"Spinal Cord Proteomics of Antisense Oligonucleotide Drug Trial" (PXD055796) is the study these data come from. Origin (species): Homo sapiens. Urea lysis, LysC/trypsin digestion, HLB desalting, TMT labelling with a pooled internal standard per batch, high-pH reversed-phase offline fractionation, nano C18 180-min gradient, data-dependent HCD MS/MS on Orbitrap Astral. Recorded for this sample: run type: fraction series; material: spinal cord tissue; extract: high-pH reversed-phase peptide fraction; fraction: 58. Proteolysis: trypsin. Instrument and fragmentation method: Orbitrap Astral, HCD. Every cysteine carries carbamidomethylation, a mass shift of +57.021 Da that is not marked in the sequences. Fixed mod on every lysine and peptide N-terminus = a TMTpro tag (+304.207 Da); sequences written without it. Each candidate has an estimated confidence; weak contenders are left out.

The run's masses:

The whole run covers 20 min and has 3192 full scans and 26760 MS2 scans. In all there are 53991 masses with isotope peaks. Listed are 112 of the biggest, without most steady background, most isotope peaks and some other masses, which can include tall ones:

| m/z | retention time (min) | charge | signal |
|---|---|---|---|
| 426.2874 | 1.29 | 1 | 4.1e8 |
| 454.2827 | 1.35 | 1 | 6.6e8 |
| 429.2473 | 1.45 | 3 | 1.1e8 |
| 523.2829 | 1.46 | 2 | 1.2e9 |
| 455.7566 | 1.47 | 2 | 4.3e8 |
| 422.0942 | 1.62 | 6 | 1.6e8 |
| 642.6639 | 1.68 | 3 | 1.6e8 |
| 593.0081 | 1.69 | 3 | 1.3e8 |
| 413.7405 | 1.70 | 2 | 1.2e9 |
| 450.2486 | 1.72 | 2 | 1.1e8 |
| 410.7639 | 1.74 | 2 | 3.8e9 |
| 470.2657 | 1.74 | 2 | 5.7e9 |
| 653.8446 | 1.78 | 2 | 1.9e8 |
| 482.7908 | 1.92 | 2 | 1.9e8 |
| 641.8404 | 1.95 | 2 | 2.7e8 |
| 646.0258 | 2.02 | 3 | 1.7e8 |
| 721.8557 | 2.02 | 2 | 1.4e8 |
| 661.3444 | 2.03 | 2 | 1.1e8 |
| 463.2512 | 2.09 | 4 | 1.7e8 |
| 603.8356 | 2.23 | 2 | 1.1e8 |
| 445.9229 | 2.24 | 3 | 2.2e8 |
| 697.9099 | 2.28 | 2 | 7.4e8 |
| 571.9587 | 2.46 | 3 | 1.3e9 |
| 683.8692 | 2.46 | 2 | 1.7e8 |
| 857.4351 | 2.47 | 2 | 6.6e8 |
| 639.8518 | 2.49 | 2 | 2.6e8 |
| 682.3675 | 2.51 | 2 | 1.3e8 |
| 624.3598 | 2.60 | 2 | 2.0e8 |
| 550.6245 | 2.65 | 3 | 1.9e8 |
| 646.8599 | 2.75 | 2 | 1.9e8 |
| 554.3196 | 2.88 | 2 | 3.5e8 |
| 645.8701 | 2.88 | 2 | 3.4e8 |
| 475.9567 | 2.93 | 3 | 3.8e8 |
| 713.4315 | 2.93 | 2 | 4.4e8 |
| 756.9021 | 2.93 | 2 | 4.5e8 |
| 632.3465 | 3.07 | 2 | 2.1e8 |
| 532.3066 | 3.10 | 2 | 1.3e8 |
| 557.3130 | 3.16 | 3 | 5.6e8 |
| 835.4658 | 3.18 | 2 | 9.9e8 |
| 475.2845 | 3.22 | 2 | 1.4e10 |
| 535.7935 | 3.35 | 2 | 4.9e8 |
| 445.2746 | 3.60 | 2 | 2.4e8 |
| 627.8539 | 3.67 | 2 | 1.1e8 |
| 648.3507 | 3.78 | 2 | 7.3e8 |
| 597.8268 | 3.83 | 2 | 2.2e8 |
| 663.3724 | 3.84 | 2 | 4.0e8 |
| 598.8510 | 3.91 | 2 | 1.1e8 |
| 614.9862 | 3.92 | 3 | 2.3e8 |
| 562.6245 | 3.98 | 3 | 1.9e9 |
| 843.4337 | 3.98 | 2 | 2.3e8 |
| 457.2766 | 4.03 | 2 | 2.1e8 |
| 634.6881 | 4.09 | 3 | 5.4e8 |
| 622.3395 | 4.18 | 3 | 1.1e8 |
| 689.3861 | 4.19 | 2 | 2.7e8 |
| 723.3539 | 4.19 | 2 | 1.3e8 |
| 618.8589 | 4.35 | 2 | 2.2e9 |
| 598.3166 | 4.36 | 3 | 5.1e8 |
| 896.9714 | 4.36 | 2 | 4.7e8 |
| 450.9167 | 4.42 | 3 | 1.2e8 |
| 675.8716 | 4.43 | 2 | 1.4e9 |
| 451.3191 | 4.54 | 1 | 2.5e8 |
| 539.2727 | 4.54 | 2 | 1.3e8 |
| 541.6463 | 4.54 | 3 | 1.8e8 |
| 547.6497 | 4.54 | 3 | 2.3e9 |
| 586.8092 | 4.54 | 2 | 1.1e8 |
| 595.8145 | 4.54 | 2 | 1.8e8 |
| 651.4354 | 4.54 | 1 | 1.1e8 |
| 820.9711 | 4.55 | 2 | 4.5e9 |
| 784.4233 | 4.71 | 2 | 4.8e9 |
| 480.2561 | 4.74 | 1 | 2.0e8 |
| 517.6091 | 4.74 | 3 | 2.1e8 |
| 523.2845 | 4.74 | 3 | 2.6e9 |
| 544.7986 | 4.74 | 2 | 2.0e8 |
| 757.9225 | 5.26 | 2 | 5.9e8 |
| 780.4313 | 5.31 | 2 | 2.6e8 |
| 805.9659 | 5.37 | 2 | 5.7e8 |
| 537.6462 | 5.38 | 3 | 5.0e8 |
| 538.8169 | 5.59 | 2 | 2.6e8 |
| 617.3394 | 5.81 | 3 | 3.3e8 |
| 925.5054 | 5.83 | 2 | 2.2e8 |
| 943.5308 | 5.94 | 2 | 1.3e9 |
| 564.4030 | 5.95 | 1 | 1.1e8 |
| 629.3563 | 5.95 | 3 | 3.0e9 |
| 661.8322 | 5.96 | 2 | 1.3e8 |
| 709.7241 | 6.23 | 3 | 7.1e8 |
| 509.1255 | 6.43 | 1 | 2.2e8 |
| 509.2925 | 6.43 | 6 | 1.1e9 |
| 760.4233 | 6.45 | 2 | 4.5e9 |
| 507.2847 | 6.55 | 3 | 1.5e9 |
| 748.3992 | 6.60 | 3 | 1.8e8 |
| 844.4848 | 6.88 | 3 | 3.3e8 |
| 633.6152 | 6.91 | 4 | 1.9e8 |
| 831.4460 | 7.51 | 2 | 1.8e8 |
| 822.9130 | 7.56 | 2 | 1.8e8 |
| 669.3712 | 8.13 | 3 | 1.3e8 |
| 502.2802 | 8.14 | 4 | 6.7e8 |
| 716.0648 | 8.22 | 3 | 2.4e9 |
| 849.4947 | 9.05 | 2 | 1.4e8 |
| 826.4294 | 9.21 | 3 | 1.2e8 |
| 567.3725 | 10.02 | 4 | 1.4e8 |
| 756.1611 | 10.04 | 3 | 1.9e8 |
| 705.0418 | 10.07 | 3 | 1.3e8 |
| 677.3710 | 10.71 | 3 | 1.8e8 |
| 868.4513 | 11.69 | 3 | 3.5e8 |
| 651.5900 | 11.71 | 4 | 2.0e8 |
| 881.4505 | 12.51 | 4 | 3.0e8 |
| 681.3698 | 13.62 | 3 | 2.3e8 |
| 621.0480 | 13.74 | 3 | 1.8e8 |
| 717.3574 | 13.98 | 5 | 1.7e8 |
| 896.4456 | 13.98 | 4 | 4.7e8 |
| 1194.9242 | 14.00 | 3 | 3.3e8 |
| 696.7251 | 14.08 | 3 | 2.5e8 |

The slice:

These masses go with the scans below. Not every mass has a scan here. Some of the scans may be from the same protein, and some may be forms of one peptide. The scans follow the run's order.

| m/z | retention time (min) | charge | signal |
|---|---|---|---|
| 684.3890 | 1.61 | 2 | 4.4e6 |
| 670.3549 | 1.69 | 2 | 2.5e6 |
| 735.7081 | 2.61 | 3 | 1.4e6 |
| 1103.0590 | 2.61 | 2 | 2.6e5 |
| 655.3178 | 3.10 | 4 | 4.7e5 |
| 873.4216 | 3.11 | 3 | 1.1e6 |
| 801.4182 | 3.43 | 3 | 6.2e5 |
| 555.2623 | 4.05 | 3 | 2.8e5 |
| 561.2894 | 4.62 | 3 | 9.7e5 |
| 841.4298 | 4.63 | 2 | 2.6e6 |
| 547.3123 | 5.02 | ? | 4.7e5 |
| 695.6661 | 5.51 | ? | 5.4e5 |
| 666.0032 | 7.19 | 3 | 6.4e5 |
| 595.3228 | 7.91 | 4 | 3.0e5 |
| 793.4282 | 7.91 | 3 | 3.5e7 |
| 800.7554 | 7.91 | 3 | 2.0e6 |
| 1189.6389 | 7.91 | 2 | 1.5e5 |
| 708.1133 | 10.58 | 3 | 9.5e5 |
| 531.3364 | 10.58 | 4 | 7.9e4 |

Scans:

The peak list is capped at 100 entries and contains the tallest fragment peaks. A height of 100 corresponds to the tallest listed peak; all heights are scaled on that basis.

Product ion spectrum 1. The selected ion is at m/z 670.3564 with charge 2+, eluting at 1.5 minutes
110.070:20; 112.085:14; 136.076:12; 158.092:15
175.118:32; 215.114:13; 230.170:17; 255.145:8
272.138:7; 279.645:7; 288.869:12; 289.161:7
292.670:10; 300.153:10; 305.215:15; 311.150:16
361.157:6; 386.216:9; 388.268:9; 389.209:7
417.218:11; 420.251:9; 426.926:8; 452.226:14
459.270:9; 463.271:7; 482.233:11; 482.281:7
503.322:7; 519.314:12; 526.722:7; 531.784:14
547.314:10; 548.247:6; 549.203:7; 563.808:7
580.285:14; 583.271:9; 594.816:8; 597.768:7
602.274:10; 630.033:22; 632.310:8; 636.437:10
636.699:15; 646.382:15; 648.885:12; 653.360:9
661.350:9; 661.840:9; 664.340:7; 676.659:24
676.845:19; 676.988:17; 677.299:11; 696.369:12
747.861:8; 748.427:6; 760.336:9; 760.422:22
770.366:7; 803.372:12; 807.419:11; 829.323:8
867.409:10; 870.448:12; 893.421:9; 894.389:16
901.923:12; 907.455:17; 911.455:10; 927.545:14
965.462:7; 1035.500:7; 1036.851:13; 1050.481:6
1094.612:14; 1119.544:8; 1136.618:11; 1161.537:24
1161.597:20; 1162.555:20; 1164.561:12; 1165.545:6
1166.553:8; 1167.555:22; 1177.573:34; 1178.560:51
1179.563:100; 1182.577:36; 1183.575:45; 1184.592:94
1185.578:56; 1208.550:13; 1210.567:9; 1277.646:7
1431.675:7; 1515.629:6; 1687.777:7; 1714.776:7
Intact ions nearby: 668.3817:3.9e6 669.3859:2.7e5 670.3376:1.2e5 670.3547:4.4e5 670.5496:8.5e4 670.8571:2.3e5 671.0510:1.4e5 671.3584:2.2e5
Proposed peptide: QNVNYQGGR, good, 90%
Source protein: Ubiquitin-associated domain-containing protein 2 (UBAC2, Q8NBM4)
Assignments:
112.085: Imm-R-NH3
136.076: Imm-Y
158.092: y1-NH3
175.118: y1
215.114: y2-NH3
272.138: y3-NH3
289.161: y3
305.215: cleaved tag
417.218: y4
519.314: a2
547.314: b2
580.285: y5
646.382: b3
661.350: prec-H2O++
661.840: prec-NH3++
677.299: y6-NH3
760.422: b4

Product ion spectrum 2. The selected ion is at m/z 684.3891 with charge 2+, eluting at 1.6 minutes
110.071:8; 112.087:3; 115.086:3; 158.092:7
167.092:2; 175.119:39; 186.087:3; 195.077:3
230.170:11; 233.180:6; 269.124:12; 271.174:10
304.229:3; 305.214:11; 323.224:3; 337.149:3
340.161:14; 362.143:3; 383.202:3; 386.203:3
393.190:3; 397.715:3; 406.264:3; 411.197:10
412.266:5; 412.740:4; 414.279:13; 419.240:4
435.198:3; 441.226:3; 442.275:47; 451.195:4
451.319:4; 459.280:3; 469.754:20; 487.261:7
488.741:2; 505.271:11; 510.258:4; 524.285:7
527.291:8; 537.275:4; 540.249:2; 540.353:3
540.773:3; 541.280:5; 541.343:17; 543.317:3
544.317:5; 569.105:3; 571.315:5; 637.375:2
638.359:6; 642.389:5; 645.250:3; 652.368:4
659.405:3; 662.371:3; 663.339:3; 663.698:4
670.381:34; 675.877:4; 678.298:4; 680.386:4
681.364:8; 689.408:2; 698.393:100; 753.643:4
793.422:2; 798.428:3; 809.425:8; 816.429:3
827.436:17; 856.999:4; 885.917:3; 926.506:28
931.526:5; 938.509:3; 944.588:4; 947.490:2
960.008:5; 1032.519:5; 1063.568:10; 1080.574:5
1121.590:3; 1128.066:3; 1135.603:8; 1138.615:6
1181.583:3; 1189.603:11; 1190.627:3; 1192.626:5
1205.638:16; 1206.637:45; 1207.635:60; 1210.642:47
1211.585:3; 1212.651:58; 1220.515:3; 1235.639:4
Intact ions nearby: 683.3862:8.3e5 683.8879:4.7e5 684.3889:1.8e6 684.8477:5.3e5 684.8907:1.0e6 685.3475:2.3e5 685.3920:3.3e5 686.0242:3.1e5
Proposed peptide: HVEPGNAAIR, firm, 99%
Source protein: Hydroxyacylglutathione hydrolase, mitochondrial (HAGH, Q16775)
Assignments:
110.071: Imm-H
112.087: Imm-R-NH3
158.092: y1-NH3
175.119: y1
186.087: internal NA
269.124: internal PGN
271.174: y2-NH3
305.214: cleaved tag
340.161: internal PGNA
411.197: internal PGNAA
412.266: y4-H2O
412.740: b5++
414.279: a1
442.275: b1
469.754: b6++
505.271: b7++
524.285: internal PGNAAI
527.291: y5-NH3
541.343: b2
544.317: y5
642.389: a3
652.368: b3-H2O
670.381: b3
675.877: prec-NH3++
681.364: y7-NH3
698.393: y7
809.425: y8-H2O
827.436: y8
926.506: y9
938.509: b6
1080.574: b8

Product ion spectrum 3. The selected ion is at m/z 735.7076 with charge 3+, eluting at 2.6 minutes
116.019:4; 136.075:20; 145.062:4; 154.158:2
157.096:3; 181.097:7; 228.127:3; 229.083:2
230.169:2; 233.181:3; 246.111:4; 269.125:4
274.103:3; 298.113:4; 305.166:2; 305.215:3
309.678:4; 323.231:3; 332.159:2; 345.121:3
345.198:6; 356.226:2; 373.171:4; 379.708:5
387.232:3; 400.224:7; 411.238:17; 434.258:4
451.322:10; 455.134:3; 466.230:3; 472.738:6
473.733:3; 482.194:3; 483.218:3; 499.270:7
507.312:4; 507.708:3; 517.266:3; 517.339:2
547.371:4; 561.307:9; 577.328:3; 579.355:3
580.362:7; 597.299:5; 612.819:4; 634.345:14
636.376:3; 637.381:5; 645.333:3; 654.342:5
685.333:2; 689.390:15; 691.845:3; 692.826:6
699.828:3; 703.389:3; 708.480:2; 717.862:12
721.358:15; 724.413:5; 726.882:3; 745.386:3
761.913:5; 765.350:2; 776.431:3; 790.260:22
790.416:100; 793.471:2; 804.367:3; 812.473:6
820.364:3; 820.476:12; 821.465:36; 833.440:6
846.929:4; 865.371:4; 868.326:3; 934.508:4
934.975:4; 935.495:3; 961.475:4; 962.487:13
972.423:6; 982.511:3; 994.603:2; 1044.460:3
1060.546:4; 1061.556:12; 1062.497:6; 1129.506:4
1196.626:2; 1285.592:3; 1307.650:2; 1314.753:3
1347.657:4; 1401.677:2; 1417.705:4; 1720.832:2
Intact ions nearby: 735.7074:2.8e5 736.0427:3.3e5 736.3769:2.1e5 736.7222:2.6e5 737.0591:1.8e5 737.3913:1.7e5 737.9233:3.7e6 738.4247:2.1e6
Proposed peptide: QQGASGEVYCPSGEK, firm, 99%
Source protein: Interferon regulatory factor 2-binding protein 2 (IRF2BP2, Q7Z5L9)
Assignments:
136.075: Imm-Y
274.103: internal SGE
305.215: cleaved tag
345.121: internal CPS
373.171: internal SGEV
411.238: y5++
451.322: y1
580.362: y2
637.381: y3
689.390: b4
724.413: y4
776.431: b5
821.465: y5
833.440: b6
962.487: b7
1061.556: b8

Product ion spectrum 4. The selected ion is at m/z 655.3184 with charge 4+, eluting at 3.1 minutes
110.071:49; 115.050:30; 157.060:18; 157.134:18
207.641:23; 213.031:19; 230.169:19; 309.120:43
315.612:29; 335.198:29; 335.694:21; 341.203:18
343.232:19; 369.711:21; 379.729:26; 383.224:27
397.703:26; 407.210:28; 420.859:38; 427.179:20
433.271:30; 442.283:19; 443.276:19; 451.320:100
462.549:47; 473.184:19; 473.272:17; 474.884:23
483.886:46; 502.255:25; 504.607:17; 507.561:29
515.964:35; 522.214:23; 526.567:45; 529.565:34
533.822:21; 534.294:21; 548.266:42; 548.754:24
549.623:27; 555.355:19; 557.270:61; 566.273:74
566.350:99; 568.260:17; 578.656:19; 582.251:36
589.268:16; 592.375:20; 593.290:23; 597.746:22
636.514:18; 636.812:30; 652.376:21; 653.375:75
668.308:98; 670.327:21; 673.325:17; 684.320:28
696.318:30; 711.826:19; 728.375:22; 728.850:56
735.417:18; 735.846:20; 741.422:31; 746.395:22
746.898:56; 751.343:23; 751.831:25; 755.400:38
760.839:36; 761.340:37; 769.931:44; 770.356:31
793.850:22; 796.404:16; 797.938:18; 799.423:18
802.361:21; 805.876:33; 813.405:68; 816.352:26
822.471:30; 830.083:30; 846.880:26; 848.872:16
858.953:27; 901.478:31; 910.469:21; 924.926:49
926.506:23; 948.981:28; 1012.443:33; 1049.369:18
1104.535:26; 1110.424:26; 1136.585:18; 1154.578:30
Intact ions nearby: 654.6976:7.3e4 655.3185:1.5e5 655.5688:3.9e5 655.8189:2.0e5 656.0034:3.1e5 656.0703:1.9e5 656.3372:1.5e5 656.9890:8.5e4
Proposed peptide: HLDACETM(ox)GNATAICSDK, firm, 99%
Source protein: Plasma membrane calcium-transporting ATPase 4 (ATP2B4, P23634) (or a close relative)
Assignments:
110.071: Imm-H
335.694: b3++
407.210: y4++
451.320: y1
555.355: b2
557.270: b7-H2O++
566.273: b7++
566.350: y2
652.376: b3-H2O
653.375: y3
668.308: b9++
735.846: y11-NH3++
741.422: b4
751.831: b11-H2O++
760.839: b11++
761.340: b11++ 13C
802.361: b12-H2O++
813.405: y4
846.880: b13++
926.506: y5

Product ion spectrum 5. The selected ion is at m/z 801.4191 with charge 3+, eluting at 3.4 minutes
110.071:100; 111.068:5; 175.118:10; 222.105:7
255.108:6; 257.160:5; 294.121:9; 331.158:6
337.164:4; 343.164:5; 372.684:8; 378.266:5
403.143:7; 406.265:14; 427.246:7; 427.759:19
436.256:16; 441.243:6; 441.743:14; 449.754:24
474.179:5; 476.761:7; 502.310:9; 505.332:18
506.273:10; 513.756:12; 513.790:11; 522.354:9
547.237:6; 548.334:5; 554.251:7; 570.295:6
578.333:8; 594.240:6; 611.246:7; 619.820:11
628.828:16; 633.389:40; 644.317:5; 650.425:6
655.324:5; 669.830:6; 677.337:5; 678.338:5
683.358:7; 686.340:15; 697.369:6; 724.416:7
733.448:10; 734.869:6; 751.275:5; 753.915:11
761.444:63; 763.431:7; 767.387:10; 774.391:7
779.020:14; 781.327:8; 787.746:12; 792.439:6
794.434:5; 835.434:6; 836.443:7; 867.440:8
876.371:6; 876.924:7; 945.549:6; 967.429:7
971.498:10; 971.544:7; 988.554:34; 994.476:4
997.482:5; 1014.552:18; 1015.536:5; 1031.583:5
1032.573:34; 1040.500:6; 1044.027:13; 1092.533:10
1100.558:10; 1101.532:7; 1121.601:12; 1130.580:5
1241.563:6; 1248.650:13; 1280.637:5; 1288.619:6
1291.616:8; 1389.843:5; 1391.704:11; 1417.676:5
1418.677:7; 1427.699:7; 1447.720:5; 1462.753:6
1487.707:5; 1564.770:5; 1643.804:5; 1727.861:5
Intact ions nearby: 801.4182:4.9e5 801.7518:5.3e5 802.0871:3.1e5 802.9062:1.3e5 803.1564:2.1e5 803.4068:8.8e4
Proposed peptide: TVQQHAGETDPVTTMR(cit)AVR, good, 85%
Source protein: Hydroxyacylglutathione hydrolase, mitochondrial (HAGH, Q16775)
Assignments:
110.071: Imm-H
175.118: y1
257.160: y2-NH3
378.266: a1
403.143: internal GETD
406.265: b1
441.243: b5-NH3++
449.754: b5++
476.761: b6-NH3++
502.310: y4
505.332: b2
513.790: b7++
619.820: b9-H2O++
628.828: b9++
633.389: b3
677.337: b10-H2O++
686.340: b10++
733.448: a4
734.869: b11++
761.444: b4
835.434: y7
836.443: y7 13C
876.924: b14-NH3++
1014.552: y9-NH3
1031.583: y9
1487.707: y14-NH3

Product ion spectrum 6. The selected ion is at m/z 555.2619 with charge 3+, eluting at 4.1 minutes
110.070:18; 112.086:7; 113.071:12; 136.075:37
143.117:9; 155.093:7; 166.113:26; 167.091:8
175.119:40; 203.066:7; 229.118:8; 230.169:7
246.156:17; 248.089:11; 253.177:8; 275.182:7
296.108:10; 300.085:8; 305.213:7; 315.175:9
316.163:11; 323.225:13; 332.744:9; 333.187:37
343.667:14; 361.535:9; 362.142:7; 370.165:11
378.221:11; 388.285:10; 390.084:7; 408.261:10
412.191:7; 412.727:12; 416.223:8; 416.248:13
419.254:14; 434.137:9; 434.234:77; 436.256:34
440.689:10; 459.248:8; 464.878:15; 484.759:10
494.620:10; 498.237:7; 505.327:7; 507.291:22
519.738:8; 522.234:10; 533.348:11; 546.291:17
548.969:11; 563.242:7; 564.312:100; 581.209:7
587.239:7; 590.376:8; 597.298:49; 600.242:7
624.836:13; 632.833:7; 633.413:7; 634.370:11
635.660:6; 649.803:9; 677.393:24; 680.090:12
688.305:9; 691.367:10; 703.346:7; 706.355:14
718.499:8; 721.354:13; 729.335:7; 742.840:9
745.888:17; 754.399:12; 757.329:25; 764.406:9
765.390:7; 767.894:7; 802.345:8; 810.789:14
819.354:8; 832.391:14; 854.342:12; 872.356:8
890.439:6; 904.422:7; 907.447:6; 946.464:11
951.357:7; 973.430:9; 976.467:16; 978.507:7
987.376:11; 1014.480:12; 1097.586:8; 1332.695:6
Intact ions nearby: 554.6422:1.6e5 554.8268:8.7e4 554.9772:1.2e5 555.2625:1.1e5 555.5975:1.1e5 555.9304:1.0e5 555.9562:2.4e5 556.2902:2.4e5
Proposed peptide: MAGIDDCYTSAR, firm, 99%
Source protein: Small ribosomal subunit protein uS5 (RPS2, P15880)
Assignments:
112.086: Imm-R-NH3
136.075: Imm-Y
175.119: y1
229.118: internal ID
246.156: y2
305.213: cleaved tag
315.175: y3-H2O
316.163: y3-NH3
333.187: y3
370.165: y6-H2O++
408.261: a1
416.223: y4-H2O
434.234: y4
436.256: b1
507.291: b2
564.312: b3
597.298: y5
677.393: b4
757.329: y6
832.391: prec++
854.342: y7-H2O
872.356: y7
907.447: b6
987.376: y8

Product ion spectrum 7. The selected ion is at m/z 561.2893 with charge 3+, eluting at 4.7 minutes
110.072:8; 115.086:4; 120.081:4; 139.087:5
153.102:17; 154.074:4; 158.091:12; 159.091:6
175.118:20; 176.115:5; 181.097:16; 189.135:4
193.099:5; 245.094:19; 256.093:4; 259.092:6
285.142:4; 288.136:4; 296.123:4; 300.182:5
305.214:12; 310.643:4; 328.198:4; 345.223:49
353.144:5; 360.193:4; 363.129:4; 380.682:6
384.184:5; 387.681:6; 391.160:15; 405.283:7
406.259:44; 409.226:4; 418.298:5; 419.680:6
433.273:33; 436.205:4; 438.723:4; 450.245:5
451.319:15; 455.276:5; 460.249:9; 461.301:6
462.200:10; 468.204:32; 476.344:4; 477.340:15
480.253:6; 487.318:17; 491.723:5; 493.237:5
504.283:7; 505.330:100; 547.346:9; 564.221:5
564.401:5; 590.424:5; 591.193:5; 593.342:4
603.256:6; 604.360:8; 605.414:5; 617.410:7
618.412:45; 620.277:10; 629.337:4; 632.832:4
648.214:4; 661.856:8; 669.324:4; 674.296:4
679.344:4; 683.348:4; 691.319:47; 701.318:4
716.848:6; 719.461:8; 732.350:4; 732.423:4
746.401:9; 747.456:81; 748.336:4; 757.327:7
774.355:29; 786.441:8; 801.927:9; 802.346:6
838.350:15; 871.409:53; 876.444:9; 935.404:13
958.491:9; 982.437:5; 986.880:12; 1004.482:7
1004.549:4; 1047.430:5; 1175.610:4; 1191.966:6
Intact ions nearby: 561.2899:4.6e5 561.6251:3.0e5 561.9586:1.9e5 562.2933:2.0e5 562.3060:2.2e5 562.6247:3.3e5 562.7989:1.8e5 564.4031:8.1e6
Proposed peptide: TVIEPM(ox)ACDGLR, firm, 99%
Source protein: Plasma membrane calcium-transporting ATPase 4 (ATP2B4, P23634)
Assignments:
158.091: y1-NH3
175.118: y1
245.094: internal PM(ox)
305.214: cleaved tag
310.643: y5++
328.198: y3-NH3
345.223: y3
387.681: y7-CH4SO++
406.259: b1
419.680: y7++
436.205: y8-CH4SO++
460.249: y4
468.204: y8++
477.340: a2
487.318: b2-H2O
505.330: b2
590.424: a3
603.256: y5-NH3
618.412: b3
620.277: y5
674.296: y6-NH3
691.319: y6
719.461: a4
747.456: b4
774.355: y7-CH4SO
838.350: y7
871.409: y8-CH4SO
935.404: y8
1047.430: y9-NH3

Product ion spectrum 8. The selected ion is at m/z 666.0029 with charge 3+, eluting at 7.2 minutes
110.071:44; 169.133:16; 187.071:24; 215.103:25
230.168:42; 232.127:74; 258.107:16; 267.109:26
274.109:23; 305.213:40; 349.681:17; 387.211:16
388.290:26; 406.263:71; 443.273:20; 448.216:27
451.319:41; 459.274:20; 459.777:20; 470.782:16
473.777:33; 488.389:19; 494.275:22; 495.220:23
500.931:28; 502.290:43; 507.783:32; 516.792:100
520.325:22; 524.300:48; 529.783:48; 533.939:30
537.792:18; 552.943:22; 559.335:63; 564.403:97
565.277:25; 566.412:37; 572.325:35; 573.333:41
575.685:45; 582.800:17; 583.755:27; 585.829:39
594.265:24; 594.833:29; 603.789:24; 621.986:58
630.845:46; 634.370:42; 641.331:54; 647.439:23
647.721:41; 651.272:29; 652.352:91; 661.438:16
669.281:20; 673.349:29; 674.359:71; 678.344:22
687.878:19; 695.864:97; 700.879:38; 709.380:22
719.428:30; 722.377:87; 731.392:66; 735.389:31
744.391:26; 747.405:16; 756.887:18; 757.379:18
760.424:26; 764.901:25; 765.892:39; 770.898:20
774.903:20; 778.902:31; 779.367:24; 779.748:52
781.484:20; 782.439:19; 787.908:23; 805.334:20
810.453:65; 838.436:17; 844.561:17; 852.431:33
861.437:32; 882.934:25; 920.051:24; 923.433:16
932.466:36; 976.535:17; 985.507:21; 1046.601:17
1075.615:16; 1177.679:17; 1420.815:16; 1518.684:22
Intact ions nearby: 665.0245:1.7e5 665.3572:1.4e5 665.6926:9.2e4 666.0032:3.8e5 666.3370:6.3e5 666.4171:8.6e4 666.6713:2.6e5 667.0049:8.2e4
Proposed peptide: no reliable match

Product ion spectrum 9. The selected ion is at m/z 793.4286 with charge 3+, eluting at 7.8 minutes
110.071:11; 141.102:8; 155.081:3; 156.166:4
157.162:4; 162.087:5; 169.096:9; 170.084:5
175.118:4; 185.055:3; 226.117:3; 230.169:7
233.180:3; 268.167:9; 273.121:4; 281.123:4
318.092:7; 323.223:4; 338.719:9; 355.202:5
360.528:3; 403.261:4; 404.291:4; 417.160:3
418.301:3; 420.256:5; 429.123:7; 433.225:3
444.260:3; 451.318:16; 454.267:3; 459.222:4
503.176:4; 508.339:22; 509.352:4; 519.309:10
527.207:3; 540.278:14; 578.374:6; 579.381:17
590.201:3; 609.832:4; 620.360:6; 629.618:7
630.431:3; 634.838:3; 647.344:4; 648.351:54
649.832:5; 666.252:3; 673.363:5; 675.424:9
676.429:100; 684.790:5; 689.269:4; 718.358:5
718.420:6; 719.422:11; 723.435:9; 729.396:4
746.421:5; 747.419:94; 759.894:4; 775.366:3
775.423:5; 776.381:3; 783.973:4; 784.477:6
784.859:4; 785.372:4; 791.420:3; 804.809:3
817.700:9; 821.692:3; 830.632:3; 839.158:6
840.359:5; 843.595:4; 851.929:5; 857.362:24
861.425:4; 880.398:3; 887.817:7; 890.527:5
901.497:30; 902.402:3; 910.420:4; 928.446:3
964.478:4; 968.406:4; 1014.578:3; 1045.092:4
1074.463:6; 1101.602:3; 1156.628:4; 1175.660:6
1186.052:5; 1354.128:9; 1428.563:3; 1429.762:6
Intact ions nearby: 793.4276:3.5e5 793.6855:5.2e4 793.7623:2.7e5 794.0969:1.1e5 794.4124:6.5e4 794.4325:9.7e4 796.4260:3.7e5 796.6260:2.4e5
Proposed peptide: VDEVPGLSGQSDDVPAGK, firm, 99%
Source protein: Isoform 2 of Breast carcinoma-amplified sequence 1 (BCAS1, O75363-2) (or a close relative)
Assignments:
141.102: internal PA-CO
155.081: internal PG
169.096: internal PA
226.117: internal PAG
268.167: internal PGL
273.121: internal SGQ
318.092: internal SDD
338.719: y4++
417.160: internal SDDV
451.318: y1
508.339: y2
519.309: b2
540.278: internal PGLSGQ
579.381: y3
620.360: a3
648.351: b3
676.429: y4
719.422: a4
747.419: b4
890.527: y6
901.497: b6
1014.578: b7
1101.602: b8

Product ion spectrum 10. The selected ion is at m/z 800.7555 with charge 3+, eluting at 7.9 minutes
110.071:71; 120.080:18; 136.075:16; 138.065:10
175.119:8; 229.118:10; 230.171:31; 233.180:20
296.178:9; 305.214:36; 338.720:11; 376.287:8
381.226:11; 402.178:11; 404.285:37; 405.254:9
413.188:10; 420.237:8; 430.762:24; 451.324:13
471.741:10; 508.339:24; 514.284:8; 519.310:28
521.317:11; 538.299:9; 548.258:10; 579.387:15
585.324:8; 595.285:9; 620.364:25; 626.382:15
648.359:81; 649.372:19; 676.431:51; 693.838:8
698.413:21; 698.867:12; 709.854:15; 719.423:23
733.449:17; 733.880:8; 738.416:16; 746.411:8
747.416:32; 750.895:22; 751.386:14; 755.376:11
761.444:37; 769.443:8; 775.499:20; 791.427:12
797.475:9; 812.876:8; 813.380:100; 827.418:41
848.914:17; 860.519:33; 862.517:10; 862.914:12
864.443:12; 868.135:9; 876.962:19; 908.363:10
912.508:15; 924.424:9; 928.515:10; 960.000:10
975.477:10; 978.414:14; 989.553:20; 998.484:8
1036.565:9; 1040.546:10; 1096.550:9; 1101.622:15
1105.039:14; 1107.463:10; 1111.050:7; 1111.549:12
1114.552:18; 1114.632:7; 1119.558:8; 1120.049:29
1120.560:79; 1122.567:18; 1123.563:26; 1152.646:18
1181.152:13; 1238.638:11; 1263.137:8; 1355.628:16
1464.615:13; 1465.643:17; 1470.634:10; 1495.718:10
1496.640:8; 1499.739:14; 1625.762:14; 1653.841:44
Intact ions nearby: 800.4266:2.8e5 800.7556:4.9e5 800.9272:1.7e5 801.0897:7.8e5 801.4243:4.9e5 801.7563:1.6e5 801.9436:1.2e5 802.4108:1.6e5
Against scan 9, this peptide measures about 21.98 Da heavier. Recurring here: that scan's b3, b4, b8, y1, y2, y3, y4 and y4++. Shifted by that mass: scan 9's y6 to 912.508.
Proposed peptide: VDEVPGLSGQSDDVPAGK with a sodium ion in place of a proton (+21.982 Da) (unlocalised), good, 90%
Source protein: Isoform 2 of Breast carcinoma-amplified sequence 1 (BCAS1, O75363-2) (or a close relative)
Assignments:
305.214: cleaved tag
338.720: y4++
376.287: a1
404.285: b1
451.324: y1
508.339: y2
519.310: b2
579.387: y3
620.364: a3
648.359: b3
676.431: y4
693.838: y11++
719.423: a4
747.416: b4
775.499: y5
827.418: y14++
876.962: y15++
912.508: y6
1096.550: y8-H2O
1101.622: b8
1114.552: y8
1499.739: y12
1625.762: b13
1653.841: y14

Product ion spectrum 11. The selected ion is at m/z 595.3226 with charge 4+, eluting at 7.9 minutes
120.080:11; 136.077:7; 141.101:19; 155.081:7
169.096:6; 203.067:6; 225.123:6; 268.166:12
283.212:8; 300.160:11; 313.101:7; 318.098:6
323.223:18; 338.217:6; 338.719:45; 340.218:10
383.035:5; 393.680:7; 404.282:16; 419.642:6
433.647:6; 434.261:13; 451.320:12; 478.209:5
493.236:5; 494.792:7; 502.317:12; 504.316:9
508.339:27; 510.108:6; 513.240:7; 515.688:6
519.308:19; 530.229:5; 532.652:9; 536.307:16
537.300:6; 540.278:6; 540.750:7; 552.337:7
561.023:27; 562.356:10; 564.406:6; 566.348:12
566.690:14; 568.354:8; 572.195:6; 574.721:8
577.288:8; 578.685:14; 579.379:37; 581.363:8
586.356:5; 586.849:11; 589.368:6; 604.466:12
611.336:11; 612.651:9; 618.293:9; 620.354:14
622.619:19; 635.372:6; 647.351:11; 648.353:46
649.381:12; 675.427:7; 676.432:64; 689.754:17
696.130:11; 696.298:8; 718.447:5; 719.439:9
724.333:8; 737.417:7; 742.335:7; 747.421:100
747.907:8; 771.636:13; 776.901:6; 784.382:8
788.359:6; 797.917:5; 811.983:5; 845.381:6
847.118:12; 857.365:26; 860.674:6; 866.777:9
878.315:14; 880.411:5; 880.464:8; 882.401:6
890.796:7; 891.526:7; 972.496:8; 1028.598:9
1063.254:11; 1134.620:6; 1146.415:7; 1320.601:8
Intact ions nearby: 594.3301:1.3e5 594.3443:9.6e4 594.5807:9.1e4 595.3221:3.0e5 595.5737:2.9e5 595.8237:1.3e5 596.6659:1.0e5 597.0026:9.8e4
Same neutral mass as scan 9, in a different charge state and at about the same time. Recurring here: that scan's b2, b3, b4, y1, y2, y3, y4 and y4++.
Proposed peptide: VDEVPGLSGQSDDVPAGK, good, 90%
Source protein: Isoform 2 of Breast carcinoma-amplified sequence 1 (BCAS1, O75363-2) (or a close relative)
Assignments:
268.166: internal PGL
338.719: y4++
404.282: b1
451.320: y1
508.339: y2
519.308: b2
540.278: internal PGLSGQ
562.356: y3-NH3
579.379: y3
620.354: a3
648.353: b3
676.432: y4
747.421: b4

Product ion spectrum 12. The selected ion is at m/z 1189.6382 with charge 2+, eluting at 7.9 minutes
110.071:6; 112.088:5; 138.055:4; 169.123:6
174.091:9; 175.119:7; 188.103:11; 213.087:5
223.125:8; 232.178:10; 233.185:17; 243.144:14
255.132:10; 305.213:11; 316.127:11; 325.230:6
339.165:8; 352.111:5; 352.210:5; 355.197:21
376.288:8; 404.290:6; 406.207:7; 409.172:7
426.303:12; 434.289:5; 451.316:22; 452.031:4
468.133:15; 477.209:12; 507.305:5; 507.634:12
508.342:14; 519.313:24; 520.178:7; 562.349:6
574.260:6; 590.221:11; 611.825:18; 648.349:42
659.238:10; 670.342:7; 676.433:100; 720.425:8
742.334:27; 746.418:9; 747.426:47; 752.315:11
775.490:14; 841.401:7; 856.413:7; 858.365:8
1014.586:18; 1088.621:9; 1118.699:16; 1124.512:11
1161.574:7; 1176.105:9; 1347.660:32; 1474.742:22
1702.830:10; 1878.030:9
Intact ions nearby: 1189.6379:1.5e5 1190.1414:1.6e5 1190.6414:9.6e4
The same neutral mass as scan 11, at another charge and at about the same time. Recurring here: scan 11's b1, b2, b3, b4, y1, y2 and y4.
Proposed peptide: VDEVPGLSGQSDDVPAGK, firm, 99%
Source protein: Isoform 2 of Breast carcinoma-amplified sequence 1 (BCAS1, O75363-2) (or a close relative)
Assignments:
305.213: cleaved tag
355.197: internal PGLS
376.288: a1
404.290: b1
434.289: y1-NH3
451.316: y1
508.342: y2
519.313: b2
562.349: y3-NH3
648.349: b3
676.433: y4
747.426: b4
775.490: y5
1014.586: b7
1347.660: y11-NH3
1702.830: b14

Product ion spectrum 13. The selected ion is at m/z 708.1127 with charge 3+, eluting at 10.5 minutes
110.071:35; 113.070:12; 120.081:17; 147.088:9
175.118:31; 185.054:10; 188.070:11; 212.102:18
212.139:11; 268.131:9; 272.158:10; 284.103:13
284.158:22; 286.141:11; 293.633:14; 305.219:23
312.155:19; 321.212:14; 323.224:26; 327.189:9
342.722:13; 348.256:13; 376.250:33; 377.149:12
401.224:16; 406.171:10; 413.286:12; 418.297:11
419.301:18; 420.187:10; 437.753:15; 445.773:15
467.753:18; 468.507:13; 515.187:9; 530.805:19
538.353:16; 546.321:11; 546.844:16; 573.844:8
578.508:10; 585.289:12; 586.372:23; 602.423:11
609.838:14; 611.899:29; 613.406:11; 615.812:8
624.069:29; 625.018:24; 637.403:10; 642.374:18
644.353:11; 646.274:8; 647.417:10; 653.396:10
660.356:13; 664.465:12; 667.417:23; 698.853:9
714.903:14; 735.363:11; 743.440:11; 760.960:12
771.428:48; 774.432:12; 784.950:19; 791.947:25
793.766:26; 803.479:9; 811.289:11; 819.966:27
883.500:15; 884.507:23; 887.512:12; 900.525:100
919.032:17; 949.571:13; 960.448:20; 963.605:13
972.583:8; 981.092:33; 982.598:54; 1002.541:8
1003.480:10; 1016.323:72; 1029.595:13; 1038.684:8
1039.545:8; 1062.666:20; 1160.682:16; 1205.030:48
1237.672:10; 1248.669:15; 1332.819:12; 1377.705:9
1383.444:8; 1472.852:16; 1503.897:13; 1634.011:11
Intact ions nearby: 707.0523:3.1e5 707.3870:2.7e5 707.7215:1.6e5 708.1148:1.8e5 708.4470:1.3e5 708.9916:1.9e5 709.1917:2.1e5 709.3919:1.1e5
Proposed peptide: AILSTKPPGTFLLR, firm, 99%
Source protein: Signal transducer and activator of transcription 3 (STAT3, P40763)
Assignments:
120.081: Imm-F
175.118: y1
348.256: a1
376.250: b1
602.423: b3
611.899: b6++
760.960: y11++
803.479: y7
883.500: y8-NH3
900.525: y8
1332.819: y9
1503.897: y11-NH3
1634.011: y12

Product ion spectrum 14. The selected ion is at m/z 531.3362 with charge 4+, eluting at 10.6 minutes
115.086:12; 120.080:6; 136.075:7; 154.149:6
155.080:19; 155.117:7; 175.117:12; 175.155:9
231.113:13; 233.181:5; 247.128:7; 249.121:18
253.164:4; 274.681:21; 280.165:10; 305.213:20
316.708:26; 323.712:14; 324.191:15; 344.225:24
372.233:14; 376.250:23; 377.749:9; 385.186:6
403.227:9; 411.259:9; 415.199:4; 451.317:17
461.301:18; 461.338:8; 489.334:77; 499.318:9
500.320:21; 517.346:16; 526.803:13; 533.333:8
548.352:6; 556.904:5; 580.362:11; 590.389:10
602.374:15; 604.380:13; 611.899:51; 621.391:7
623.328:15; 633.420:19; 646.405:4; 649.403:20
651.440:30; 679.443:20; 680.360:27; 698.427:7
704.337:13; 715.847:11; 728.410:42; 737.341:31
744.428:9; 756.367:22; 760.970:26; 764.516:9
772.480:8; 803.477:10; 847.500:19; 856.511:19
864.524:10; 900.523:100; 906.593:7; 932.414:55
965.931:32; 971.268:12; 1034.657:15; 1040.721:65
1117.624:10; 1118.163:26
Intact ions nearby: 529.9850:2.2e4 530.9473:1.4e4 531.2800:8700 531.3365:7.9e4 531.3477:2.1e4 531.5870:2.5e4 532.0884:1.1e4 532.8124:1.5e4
Same neutral mass as scan 13, in a different charge state and at about the same time. Shared peaks include that scan's b1, b6++, y1, y7, y8 and y11++.
Proposed peptide: AILSTKPPGTFLLR, firm, 99%
Source protein: Signal transducer and activator of transcription 3 (STAT3, P40763)
Assignments:
120.080: Imm-F
175.117: y1
274.681: y4++
305.213: cleaved tag
376.250: b1
461.338: a2
489.334: b2
548.352: y4
611.899: b6++
621.391: internal STK
649.403: y5
760.970: y11++
772.480: b5-H2O
803.477: y7
900.523: y8

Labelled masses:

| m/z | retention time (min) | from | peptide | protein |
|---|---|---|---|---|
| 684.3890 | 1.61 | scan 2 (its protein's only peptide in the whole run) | HVEPGNAAIR | HAGH (rests on one peptide) |
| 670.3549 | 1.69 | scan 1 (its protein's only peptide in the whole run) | QNVNYQGGR | UBAC2 (rests on one peptide) |
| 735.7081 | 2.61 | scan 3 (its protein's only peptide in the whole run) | QQGASGEVYCPSGEK | IRF2BP2 (rests on one peptide) |
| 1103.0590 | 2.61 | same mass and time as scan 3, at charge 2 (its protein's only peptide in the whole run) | QQGASGEVYCPSGEK | IRF2BP2 (rests on one peptide) |
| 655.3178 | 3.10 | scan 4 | HLDACETM(ox)GNATAICSDK | ATP2B4 (or a close relative) |
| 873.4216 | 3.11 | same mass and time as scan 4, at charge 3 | HLDACETM(ox)GNATAICSDK | ATP2B4 (or a close relative) |
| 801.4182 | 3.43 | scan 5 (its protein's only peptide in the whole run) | TVQQHAGETDPVTTMR(cit)AVR | HAGH (rests on one peptide) |
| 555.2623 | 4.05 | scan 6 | MAGIDDCYTSAR | RPS2 |
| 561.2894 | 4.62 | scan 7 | TVIEPM(ox)ACDGLR | ATP2B4 |
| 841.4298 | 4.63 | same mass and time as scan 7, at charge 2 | TVIEPM(ox)ACDGLR | ATP2B4 |
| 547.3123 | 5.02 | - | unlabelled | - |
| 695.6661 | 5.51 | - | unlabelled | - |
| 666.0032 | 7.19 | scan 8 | unlabelled | - |
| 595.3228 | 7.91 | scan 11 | VDEVPGLSGQSDDVPAGK | BCAS1 (or a close relative) |
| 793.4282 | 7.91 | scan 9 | VDEVPGLSGQSDDVPAGK | BCAS1 (or a close relative) |
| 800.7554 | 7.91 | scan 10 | VDEVPGLSGQSDDVPAGK, carrying a sodium ion in place of a proton (+21.982 Da) at an undetermined site | BCAS1 (or a close relative) |
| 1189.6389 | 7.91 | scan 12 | VDEVPGLSGQSDDVPAGK | BCAS1 (or a close relative) |
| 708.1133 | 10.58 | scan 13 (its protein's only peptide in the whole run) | AILSTKPPGTFLLR | STAT3 (rests on one peptide) |
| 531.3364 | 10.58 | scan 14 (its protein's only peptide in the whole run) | AILSTKPPGTFLLR | STAT3 (rests on one peptide) |

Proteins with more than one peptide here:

- Scans 2 and 5: 2 peptides of Hydroxyacylglutathione hydrolase, mitochondrial (HAGH, Q16775). These scans cover residues 233-242 and 279-297 of its 308 residues.
- Scans 4 and 7: 2 peptides of Plasma membrane calcium-transporting ATPase 4 (ATP2B4, P23634). These scans cover residues 449-466 and 625-636 of its 1241 residues. 1 of the peptides could also come from a close relative.